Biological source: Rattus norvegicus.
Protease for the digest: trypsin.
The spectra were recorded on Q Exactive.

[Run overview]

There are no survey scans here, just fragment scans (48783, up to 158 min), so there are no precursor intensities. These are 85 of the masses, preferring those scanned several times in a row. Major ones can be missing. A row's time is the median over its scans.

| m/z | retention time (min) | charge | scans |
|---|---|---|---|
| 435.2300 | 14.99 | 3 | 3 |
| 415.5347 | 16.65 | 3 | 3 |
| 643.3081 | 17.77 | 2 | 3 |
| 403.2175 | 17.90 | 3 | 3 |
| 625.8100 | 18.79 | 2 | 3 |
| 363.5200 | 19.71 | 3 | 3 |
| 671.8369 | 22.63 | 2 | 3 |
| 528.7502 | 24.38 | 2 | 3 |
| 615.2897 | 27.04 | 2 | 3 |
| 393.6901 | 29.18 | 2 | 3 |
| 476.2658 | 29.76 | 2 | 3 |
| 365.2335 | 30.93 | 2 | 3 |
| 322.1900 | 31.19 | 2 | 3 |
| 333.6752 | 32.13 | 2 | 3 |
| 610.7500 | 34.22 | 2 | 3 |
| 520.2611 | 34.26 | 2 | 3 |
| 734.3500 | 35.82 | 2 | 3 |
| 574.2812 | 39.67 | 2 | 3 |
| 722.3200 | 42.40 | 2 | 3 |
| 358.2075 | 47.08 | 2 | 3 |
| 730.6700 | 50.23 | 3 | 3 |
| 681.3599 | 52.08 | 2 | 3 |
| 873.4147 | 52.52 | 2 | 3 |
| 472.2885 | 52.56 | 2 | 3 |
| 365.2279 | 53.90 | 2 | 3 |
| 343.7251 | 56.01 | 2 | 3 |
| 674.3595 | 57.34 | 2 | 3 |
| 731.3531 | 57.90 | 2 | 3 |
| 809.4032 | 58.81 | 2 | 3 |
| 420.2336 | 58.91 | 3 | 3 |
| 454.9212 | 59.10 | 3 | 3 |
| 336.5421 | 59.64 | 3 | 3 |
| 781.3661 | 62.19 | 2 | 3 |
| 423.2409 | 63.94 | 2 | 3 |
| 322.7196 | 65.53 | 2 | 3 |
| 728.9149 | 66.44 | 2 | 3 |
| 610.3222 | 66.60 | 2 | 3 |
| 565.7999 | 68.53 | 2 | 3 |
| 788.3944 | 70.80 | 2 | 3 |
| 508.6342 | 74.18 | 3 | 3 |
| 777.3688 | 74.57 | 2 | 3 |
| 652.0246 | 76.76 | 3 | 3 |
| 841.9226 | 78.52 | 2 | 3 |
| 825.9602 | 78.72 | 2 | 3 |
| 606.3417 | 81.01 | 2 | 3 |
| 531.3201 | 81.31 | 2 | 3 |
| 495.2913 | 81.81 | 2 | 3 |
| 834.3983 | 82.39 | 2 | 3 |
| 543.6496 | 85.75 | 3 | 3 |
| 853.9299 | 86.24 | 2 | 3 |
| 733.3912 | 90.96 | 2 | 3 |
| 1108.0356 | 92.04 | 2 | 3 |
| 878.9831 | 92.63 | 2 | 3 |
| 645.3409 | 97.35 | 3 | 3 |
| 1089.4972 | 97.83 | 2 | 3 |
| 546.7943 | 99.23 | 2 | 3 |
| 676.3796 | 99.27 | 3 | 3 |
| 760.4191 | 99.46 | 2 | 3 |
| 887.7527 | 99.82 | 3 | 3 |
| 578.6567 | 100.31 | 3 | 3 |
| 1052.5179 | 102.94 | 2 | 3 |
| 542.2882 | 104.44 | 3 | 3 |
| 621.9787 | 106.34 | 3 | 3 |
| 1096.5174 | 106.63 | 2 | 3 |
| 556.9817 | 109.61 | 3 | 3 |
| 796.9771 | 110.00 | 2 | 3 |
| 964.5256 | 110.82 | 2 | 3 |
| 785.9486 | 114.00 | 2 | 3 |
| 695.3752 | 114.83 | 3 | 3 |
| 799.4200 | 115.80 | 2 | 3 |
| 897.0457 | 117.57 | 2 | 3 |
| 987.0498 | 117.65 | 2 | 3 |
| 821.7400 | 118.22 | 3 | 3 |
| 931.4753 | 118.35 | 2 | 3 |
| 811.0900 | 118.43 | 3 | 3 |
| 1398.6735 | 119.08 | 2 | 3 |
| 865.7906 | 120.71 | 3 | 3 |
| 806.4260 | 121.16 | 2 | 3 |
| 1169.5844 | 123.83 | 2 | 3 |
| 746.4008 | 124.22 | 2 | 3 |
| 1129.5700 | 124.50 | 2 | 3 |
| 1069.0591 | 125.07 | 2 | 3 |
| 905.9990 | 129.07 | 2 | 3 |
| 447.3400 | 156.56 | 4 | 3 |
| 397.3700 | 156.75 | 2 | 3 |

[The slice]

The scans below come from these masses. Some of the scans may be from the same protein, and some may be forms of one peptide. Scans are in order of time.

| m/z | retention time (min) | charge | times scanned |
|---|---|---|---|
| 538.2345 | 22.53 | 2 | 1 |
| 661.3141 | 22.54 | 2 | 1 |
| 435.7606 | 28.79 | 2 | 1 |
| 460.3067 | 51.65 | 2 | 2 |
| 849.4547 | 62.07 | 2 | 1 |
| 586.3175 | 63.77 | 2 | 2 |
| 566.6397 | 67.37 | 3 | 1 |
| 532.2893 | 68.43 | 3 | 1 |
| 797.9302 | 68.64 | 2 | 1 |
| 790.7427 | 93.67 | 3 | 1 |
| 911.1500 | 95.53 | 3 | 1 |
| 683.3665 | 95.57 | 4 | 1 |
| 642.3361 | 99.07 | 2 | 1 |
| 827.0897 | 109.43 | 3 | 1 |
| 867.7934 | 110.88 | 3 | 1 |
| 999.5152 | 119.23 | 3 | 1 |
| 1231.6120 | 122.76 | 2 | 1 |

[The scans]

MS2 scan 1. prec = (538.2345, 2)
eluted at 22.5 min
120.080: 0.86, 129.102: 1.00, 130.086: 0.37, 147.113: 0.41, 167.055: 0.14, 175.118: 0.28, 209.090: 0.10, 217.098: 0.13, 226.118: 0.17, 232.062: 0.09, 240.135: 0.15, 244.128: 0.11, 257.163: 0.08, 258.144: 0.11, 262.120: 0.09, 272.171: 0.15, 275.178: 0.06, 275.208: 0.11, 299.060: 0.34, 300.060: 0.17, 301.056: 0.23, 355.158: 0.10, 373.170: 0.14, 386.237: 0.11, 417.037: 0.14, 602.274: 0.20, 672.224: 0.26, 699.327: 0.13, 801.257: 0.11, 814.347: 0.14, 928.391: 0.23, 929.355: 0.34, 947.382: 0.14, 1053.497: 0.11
Best hit: FNDGTDEKK plus a sodium ion in place of a proton (+21.982 Da), site not determined, 90%
From: ATP synthase F(1) complex subunit alpha, mitochondrial (Atp5f1a, P15999)
Fragment ions:
147.113 → y1
275.208 → y2
699.327 → y6
814.347 → y7
928.391 → y8
262.120 → b2
672.224 → b6
801.257 → b7
929.355 → b8
129.102 → y1-18
130.086 → y1-17
386.237 → y3-18
240.135 → int EK-18
258.144 → int EK
120.080 → Imm-F

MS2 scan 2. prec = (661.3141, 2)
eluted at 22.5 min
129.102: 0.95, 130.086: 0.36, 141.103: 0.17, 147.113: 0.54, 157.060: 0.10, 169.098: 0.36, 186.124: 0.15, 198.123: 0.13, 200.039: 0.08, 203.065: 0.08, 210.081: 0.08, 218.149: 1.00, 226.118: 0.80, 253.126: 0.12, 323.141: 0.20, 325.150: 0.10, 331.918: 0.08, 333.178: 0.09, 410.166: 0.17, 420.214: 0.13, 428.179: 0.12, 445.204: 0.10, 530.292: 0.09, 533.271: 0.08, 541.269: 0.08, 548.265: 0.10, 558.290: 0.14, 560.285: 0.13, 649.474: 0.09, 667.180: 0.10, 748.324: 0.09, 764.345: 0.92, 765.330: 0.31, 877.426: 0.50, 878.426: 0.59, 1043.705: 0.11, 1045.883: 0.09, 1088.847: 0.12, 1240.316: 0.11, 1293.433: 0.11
Best hit: SDGK[Carbamidomethyl]ISEQSDAK, 75%
From: ATP synthase F(1) complex subunit alpha, mitochondrial (Atp5f1a, P15999), if the peptide is right
Fragment ions:
147.113 → y1
218.149 → y2
333.178 → y3
420.214 → y4
548.265 → y5
764.345 → y7
877.426 → y8
560.285 → y10(2+)
203.065 → b2
445.204 → b4
558.290 → b5
129.102 → y1-18
130.086 → y1-17
428.179 → b4-17
541.269 → b5-17
530.292 → a5

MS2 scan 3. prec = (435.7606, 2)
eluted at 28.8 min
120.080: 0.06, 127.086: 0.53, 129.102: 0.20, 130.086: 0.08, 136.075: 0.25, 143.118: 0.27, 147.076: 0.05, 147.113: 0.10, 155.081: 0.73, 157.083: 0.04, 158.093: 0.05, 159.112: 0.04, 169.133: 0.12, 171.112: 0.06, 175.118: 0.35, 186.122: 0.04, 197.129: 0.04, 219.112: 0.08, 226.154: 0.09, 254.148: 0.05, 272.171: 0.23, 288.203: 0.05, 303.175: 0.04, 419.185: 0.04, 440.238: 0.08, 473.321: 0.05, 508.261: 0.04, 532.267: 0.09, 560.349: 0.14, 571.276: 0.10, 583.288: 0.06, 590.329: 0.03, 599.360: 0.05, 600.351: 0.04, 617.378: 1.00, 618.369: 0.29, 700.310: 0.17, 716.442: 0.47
Best hit: GPVGSK[Carbamidomethyl]IR, 90%
From: ATP synthase F(1) complex subunit alpha, mitochondrial (Atp5f1a, P15999)
Fragment ions:
175.118 → y1
288.203 → y2
473.321 → y3
560.349 → y4
617.378 → y5
716.442 → y6
155.081 → b2
254.148 → b3
158.093 → y1-17
272.171 → y4-17(2+)
599.360 → y5-18
600.351 → y5-17
127.086 → a2
226.154 → a3
169.133 → int PV-28
197.129 → int PV

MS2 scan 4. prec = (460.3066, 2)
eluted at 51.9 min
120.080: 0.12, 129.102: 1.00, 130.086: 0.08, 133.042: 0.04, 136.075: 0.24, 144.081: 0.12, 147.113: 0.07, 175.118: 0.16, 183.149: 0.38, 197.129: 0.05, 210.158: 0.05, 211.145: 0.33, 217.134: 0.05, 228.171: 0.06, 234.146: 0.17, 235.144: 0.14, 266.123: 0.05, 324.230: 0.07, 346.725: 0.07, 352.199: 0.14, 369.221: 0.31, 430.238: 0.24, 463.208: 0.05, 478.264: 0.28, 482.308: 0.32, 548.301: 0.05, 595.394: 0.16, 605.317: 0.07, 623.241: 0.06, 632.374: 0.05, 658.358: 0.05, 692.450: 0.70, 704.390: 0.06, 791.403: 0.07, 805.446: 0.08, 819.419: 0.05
Best hit: KVPIIPPR, 99%
From: Prolargin (Prelp, Q9EQP5)
Fragment ions:
175.118 → y1
369.221 → y3
482.308 → y4
595.394 → y5
692.450 → y6
346.725 → y6(2+)
228.171 → b2
352.199 → y3-17
210.158 → b2-18
211.145 → b2-17
324.230 → int PII

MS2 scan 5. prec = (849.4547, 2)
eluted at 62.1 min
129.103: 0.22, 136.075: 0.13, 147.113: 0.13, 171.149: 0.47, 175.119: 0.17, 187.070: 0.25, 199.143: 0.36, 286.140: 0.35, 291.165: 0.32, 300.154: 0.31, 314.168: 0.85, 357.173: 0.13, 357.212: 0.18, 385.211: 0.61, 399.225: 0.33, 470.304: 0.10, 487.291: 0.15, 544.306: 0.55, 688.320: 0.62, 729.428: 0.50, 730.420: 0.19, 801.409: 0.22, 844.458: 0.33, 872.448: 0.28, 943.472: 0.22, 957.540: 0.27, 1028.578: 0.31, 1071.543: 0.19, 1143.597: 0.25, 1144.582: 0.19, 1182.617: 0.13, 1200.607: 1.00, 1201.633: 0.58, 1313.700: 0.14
Best hit: VVDALGN[Deamidated]AIDGKGPVGSK, 99%
From: ATP synthase F(1) complex subunit alpha, mitochondrial (Atp5f1a, P15999)
Fragment ions:
147.113 → y1
291.165 → y3
487.291 → y5
544.306 → y6
729.428 → y8
844.458 → y9
957.540 → y10
1028.578 → y11
1143.597 → y12
1200.607 → y13
1313.700 → y14
199.143 → b2
314.168 → b3
385.211 → b4
129.103 → y1-18
1182.617 → y13-18
171.149 → a2
357.212 → a4
187.070 → int DA
286.140 → int VDA
300.154 → int DAL
399.225 → int VDAL

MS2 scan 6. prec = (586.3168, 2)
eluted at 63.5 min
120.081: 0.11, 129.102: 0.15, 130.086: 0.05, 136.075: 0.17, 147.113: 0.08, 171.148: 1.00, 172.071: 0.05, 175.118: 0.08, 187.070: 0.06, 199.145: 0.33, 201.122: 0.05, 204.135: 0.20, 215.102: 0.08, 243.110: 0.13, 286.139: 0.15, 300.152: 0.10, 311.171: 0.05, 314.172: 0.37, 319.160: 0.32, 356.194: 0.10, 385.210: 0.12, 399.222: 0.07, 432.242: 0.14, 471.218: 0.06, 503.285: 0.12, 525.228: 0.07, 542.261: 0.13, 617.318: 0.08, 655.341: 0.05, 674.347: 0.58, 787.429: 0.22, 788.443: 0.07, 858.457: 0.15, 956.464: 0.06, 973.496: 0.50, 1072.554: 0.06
Against scan 5, the neutral mass is about 526.28 Da lighter. The peaks in common include that scan's b2, b3, b4 and y1. Moved by the same mass: scan 5's y12 to 617.318 (y6 here), y13 to 674.347 (y7 here), y14 to 787.429 (y8 here).
Best hit: VVDALGNAIDGK, 99%
From: ATP synthase F(1) complex subunit alpha, mitochondrial (Atp5f1a, P15999)
Fragment ions:
147.113 → y1
204.135 → y2
319.160 → y3
432.242 → y4
503.285 → y5
617.318 → y6
674.347 → y7
787.429 → y8
858.457 → y9
973.496 → y10
1072.554 → y11
199.145 → b2
314.172 → b3
385.210 → b4
129.102 → y1-18
130.086 → y1-17
956.464 → y10-17
171.148 → a2
172.071 → int GN
187.070 → int DA
215.102 → int VD
243.110 → int GNA
286.139 → int VDA
356.194 → int ALGN
399.222 → int VDAL

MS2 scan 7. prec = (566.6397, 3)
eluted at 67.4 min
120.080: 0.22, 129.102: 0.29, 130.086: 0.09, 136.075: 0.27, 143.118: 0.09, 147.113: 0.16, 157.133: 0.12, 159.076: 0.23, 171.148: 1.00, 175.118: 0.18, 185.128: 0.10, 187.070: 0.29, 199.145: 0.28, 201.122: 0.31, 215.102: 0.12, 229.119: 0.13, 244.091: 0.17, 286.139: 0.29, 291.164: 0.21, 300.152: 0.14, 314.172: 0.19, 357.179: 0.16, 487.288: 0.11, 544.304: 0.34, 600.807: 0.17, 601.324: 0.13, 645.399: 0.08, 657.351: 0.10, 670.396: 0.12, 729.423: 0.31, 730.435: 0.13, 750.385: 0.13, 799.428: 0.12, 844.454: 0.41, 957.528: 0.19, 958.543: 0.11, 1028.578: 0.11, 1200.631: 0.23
The same neutral mass as scan 5, at another charge, but 5 min later. Shared peaks include scan 5's y3, y5, y6, y8, y9, y10, y11 and y13.
Best hit: VVDALGN[Deamidated]AIDGKGPVGSK, 95%
From: ATP synthase F(1) complex subunit alpha, mitochondrial (Atp5f1a, P15999)
Fragment ions:
147.113 → y1
291.164 → y3
487.288 → y5
544.304 → y6
729.423 → y8
844.454 → y9
957.528 → y10
1028.578 → y11
1200.631 → y13
600.807 → y13(2+)
657.351 → y14(2+)
750.385 → y16(2+)
199.145 → b2
314.172 → b3
129.102 → y1-18
130.086 → y1-17
171.148 → a2
157.133 → int AL-28
159.076 → int DA-28
185.128 → int AL
187.070 → int DA
201.122 → int ID-28
215.102 → int VD
229.119 → int ID
244.091 → int GN[Deamidated]A
286.139 → int VDA
300.152 → int DAL

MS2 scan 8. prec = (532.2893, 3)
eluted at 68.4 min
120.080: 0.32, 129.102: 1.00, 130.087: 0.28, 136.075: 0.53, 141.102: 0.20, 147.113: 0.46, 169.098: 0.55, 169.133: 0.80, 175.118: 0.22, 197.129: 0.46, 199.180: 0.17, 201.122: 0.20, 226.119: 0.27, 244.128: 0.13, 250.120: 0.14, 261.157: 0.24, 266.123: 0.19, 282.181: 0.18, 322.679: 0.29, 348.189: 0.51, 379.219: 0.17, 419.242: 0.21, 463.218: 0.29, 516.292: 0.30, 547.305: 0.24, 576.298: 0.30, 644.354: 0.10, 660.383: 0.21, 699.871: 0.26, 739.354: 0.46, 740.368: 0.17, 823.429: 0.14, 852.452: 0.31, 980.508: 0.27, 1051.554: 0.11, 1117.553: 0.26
Best hit: VPPAIHQLYLDSNK, 99%
From: Prolargin (Prelp, Q9EQP5)
Fragment ions:
147.113 → y1
261.157 → y2
348.189 → y3
463.218 → y4
576.298 → y5
739.354 → y6
852.452 → y7
980.508 → y8
1117.553 → y9
699.871 → y12(2+)
197.129 → b2
129.102 → y1-18
130.087 → y1-17
244.128 → y2-17
169.133 → a2
141.102 → int PA-28
169.098 → int PA
282.181 → int PAI
419.242 → int PAIH
516.292 → int PPAIH
644.354 → int PPAIHQ
660.383 → int PAIHQL
136.075 → Imm-Y

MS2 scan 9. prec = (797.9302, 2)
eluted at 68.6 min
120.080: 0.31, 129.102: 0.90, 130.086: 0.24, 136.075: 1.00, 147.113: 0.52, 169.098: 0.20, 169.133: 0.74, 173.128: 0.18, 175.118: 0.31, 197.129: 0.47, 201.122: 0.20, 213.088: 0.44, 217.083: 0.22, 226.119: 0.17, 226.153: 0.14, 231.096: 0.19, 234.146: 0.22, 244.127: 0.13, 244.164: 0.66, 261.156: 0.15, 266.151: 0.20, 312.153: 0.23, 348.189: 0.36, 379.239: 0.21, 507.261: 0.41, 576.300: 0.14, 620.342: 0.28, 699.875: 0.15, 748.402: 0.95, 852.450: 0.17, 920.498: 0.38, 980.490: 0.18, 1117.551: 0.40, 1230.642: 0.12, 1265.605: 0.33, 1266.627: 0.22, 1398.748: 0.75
The same neutral mass as scan 8, in a different charge state and at about the same time. The peaks in common include scan 8's b2, y1, y2, y3, y5, y7 and y12(2+).
Best hit: VPPAIHQLYLDSNK, 99%
From: Prolargin (Prelp, Q9EQP5)
Fragment ions:
147.113 → y1
261.156 → y2
348.189 → y3
576.300 → y5
852.450 → y7
1230.642 → y10
1398.748 → y12
699.875 → y12(2+)
748.402 → y13(2+)
197.129 → b2
129.102 → y1-18
130.086 → y1-17
244.127 → y2-17
169.133 → a2
169.098 → int PA
266.151 → int PPA
136.075 → Imm-Y

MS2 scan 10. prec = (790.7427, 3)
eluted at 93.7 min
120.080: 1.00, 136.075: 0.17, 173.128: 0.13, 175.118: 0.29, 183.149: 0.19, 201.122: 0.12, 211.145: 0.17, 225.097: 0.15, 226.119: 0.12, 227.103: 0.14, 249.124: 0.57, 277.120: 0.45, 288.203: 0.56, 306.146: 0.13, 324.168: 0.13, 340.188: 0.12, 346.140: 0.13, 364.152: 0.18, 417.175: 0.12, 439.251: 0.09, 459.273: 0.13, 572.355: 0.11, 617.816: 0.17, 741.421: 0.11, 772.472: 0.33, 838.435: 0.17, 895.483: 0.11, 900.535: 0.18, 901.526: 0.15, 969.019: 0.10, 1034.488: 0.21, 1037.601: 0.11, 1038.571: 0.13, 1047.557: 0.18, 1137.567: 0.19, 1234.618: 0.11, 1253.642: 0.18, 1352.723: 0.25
Best hit: FESAFLSHVVSQHQ[Deamidated]SLLGNIR, 60%; FESAFLSHVVSQ[Deamidated]HQSLLGNIR, 30%
From: ATP synthase F(1) complex subunit alpha, mitochondrial (Atp5f1a, P15999)
Fragment ions (top candidate):
175.118 → y1
288.203 → y2
459.273 → y4
572.355 → y5
772.472 → y7
901.526 → y8
1038.571 → y9
1253.642 → y11
1352.723 → y12
838.435 → y15(2+)
1047.557 → y19(2+)
277.120 → b2
364.152 → b3
346.140 → b3-18
417.175 → b4-18
249.124 → a2
173.128 → int LS-28
201.122 → int LS
225.097 → int SH
306.146 → int SAF
324.168 → int SHV
120.080 → Imm-F

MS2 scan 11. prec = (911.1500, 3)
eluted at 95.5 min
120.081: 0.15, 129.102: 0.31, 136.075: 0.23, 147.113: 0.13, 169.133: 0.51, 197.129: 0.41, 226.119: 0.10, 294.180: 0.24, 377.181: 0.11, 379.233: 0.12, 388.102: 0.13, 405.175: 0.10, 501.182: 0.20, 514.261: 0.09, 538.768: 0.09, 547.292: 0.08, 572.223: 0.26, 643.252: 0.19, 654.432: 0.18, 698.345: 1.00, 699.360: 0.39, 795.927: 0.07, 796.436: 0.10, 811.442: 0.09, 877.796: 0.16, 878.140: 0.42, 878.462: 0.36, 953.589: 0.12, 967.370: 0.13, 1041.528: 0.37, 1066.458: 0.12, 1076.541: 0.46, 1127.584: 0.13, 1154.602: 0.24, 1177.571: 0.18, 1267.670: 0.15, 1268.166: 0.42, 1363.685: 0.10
Best hit: VPPAIHQLYLDSN[Deamidated]KIETIPSGYFK, 45%; VPPAIHQLYLDSNKIETIPSGYFK isolated at M+1, 25%; VPPAIHQ[Deamidated]LYLDSNKIETIPSGYFK, 10%
From: Prolargin (Prelp, Q9EQP5), if the peptide is right
Fragment ions (top candidate):
147.113 → y1
514.261 → y4
698.345 → y6
811.442 → y7
1041.528 → y9
1154.602 → y10
699.360 → y12(2+)
1127.584 → y19(2+)
1268.166 → y22(2+)
197.129 → b2
294.180 → b3
129.102 → y1-18
169.133 → a2
379.233 → int PPAI
405.175 → int PSGY
120.081 → Imm-F
136.075 → Imm-Y

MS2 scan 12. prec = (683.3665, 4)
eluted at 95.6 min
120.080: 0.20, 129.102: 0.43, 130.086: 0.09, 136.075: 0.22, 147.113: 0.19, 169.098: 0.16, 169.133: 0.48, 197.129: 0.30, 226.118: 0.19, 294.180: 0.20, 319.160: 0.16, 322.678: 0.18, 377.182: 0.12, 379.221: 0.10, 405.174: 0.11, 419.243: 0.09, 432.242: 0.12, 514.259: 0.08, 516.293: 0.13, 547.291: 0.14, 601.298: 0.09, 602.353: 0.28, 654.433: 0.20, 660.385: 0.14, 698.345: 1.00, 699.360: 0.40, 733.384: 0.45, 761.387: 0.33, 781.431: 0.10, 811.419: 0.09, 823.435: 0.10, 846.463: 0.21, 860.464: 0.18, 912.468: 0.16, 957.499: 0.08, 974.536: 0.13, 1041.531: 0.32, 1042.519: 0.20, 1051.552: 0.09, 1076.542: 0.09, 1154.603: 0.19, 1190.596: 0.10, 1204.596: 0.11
Best hit: VPPAIHQLYLDSNKIETIPSGYFK, 90%
From: Prolargin (Prelp, Q9EQP5)
Fragment ions:
147.113 → y1
514.259 → y4
601.298 → y5
698.345 → y6
811.419 → y7
912.468 → y8
1041.531 → y9
1154.603 → y10
197.129 → b2
294.180 → b3
129.102 → y1-18
130.086 → y1-17
733.384 → y13-18(2+)
169.133 → a2
169.098 → int PA
405.174 → int PSGY
516.293 → int PPAIH
120.080 → Imm-F
136.075 → Imm-Y

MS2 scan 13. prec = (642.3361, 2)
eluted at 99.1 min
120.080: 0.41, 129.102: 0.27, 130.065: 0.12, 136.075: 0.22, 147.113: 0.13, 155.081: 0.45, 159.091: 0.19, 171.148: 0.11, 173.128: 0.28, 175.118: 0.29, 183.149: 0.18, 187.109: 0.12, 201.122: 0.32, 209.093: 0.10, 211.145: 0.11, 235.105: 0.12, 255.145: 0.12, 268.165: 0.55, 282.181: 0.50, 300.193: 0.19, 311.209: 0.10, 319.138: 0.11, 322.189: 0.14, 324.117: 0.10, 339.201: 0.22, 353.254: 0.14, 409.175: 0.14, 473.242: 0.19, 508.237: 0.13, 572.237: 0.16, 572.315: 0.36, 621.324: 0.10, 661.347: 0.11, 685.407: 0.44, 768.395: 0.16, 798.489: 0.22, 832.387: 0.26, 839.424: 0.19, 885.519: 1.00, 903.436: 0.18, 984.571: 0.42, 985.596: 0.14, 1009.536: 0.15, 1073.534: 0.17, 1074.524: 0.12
Best hit: LPGLAFLYM[Oxidation]DK, 99%
From: Prolargin (Prelp, Q9EQP5)
Fragment ions:
147.113 → y1
409.175 → y3
572.237 → y4
832.387 → y6
903.436 → y7
1073.534 → y9
211.145 → b2
268.165 → b3
129.102 → y1-18
508.237 → y4-64
621.324 → y5-64
768.395 → y6-64
839.424 → y7-64
1009.536 → y9-64
183.149 → a2
339.201 → int PGLA
120.080 → Imm-F
136.075 → Imm-Y

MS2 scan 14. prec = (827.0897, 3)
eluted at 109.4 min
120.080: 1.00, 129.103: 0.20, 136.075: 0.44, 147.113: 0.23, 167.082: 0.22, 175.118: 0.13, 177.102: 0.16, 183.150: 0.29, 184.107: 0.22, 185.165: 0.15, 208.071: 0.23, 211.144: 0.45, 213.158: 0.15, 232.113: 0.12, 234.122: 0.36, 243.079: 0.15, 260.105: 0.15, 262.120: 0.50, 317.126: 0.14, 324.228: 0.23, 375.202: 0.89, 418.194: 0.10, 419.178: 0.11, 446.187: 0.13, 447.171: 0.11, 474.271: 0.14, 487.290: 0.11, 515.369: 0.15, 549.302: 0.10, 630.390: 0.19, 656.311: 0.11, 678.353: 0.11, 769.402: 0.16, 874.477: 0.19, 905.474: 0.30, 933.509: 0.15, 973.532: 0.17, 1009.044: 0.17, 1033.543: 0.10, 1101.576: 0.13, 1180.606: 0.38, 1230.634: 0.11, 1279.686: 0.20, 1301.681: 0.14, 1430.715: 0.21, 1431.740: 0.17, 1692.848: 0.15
Best hit: QMGFPLIYVEAEQVEDDRVLK, 99%
From: Aminopeptidase (Npepps, F1M9V7)
Fragment ions:
147.113 → y1
515.369 → y4
630.390 → y5
874.477 → y7
973.532 → y8
1101.576 → y9
1230.634 → y10
1301.681 → y11
1430.715 → y12
1692.848 → y14
260.105 → b2
317.126 → b3
129.103 → y1-18
243.079 → b2-17
446.187 → b4-18
447.171 → b4-17
656.311 → b6-18
769.402 → b7-18
232.113 → a2
324.228 → int PLI
487.290 → int PLIY
120.080 → Imm-F
136.075 → Imm-Y

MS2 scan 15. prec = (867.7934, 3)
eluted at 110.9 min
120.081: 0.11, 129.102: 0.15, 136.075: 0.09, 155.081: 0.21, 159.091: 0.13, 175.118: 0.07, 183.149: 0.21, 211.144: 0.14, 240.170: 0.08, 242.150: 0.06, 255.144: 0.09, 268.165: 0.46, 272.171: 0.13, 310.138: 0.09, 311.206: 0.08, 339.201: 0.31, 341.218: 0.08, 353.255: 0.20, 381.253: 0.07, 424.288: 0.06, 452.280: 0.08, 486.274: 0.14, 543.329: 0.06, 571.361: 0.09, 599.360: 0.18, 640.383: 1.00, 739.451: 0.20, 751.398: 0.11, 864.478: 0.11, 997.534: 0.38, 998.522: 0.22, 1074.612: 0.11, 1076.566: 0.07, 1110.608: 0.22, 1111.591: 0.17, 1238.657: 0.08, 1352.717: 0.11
Best hit: LPGLAFLYMDKNQLEEVPSALPR, 99%
From: Prolargin (Prelp, Q9EQP5)
Fragment ions:
175.118 → y1
272.171 → y2
543.329 → y5
640.383 → y6
739.451 → y7
997.534 → y9
1110.608 → y10
1238.657 → y11
1352.717 → y12
211.144 → b2
268.165 → b3
381.253 → b4
452.280 → b5
599.360 → b6
255.144 → y2-17
183.149 → a2
240.170 → a3
353.255 → a4
571.361 → a6
155.081 → int PG
242.150 → int QL
339.201 → int PGLA
486.274 → int PGLAF
120.081 → Imm-F
136.075 → Imm-Y

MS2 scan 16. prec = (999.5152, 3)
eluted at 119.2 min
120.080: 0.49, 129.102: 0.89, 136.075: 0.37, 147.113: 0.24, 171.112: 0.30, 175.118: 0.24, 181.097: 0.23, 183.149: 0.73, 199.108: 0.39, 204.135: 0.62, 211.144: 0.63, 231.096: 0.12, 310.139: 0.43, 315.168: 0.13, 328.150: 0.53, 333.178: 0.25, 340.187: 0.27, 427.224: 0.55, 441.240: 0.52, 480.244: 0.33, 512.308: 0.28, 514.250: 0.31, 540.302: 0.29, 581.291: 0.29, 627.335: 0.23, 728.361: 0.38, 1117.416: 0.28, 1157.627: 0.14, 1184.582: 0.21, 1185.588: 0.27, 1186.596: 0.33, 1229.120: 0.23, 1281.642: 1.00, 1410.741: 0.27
Best hit: LPTEVSPINYSLC[Carbamidomethyl]LKPDLLDFTFEGK, 90%
From: Aminopeptidase (Npepps, F1M9V7)
Fragment ions:
147.113 → y1
204.135 → y2
333.178 → y3
480.244 → y4
581.291 → y5
728.361 → y6
1184.582 → y10
1281.642 → y11
1229.120 → y21(2+)
211.144 → b2
441.240 → b4
540.302 → b5
627.335 → b6
129.102 → y1-18
315.168 → y3-18
183.149 → a2
512.308 → a5
171.112 → int PT-28
181.097 → int PT-18
199.108 → int PT
231.096 → int TE
310.139 → int PTE-18
328.150 → int PTE
514.250 → int PTEVS
120.080 → Imm-F
136.075 → Imm-Y
1185.588 → y10+i
1186.596 → y10+2i

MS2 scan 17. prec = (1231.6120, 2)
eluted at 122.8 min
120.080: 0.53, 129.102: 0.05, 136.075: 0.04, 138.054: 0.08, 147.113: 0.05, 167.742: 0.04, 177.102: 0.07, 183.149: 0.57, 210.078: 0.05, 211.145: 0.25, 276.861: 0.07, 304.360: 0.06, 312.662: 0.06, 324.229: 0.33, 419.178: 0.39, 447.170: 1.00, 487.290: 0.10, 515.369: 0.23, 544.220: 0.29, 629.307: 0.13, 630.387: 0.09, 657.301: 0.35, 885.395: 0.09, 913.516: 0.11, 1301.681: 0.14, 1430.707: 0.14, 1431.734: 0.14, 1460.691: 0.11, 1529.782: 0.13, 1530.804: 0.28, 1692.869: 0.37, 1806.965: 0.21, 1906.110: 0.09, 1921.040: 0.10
Compared with scan 14, the neutral mass is about 17.04 Da lighter. Recurring here: scan 14's y1, y4, y5, y11, y12 and y14.
Best hit: [Gln->pyro-Glu]-QMGFPLIYVEAEQVEDDRVLK, 99%
From: Aminopeptidase (Npepps, F1M9V7)
Fragment ions:
147.113 → y1
515.369 → y4
630.387 → y5
1301.681 → y11
1430.707 → y12
1529.782 → y13
1692.869 → y14
447.170 → b4
544.220 → b5
657.301 → b6
129.102 → y1-18
419.178 → a4
629.307 → a6
183.149 → int PL-28
211.145 → int PL
324.229 → int PLI
487.290 → int PLIY
120.080 → Imm-F
136.075 → Imm-Y

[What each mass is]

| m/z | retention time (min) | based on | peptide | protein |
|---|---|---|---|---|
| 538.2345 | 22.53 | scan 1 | FNDGTDEKK with a sodium ion in place of a proton (+21.982 Da); the site is not settled | Atp5f1a |
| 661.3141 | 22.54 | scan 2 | SDGK[Carbamidomethyl]ISEQSDAK (uncertain) | Atp5f1a, if the peptide is right |
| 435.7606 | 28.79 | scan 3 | GPVGSK[Carbamidomethyl]IR | Atp5f1a |
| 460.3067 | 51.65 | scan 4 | KVPIIPPR | Prelp |
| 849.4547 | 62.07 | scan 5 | VVDALGN[Deamidated]AIDGKGPVGSK | Atp5f1a |
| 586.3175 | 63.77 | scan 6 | VVDALGNAIDGK | Atp5f1a |
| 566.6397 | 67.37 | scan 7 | VVDALGN[Deamidated]AIDGKGPVGSK | Atp5f1a |
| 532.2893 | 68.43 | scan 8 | VPPAIHQLYLDSNK | Prelp |
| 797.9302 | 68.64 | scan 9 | VPPAIHQLYLDSNK | Prelp |
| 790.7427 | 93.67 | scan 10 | FESAFLSHVVSQHQ[Deamidated]SLLGNIR (site uncertain) | Atp5f1a |
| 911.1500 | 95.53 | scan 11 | VPPAIHQLYLDSN[Deamidated]KIETIPSGYFK (only a guess) | Prelp, if the peptide is right |
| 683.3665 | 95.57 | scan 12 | VPPAIHQLYLDSNKIETIPSGYFK | Prelp |
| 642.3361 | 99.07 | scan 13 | LPGLAFLYM[Oxidation]DK | Prelp |
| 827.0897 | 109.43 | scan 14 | QMGFPLIYVEAEQVEDDRVLK | Npepps |
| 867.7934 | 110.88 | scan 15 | LPGLAFLYMDKNQLEEVPSALPR | Prelp |
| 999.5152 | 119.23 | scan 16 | LPTEVSPINYSLC[Carbamidomethyl]LKPDLLDFTFEGK | Npepps |
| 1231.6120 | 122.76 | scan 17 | [Gln->pyro-Glu]-QMGFPLIYVEAEQVEDDRVLK | Npepps |

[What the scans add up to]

- Scans 1, 3, 5, 6, 7 and 10: 5 peptides of ATP synthase F(1) complex subunit alpha, mitochondrial (Atp5f1a, P15999). These scans cover residues 150-169, 232-240 and 507-527 of its 553 residues. Scan 2 may belong here too.
- Scans 4, 8, 9, 12, 13 and 15: 5 peptides of Prolargin (Prelp, Q9EQP5). These scans cover residues 91-98, 144-166 and 235-258 of its 377 residues. Scan 11 may belong here too.
- Scans 14, 16 and 17: 2 peptides of Aminopeptidase (Npepps, F1M9V7). These scans cover residues 55-80 and 501-521 of its 920 residues.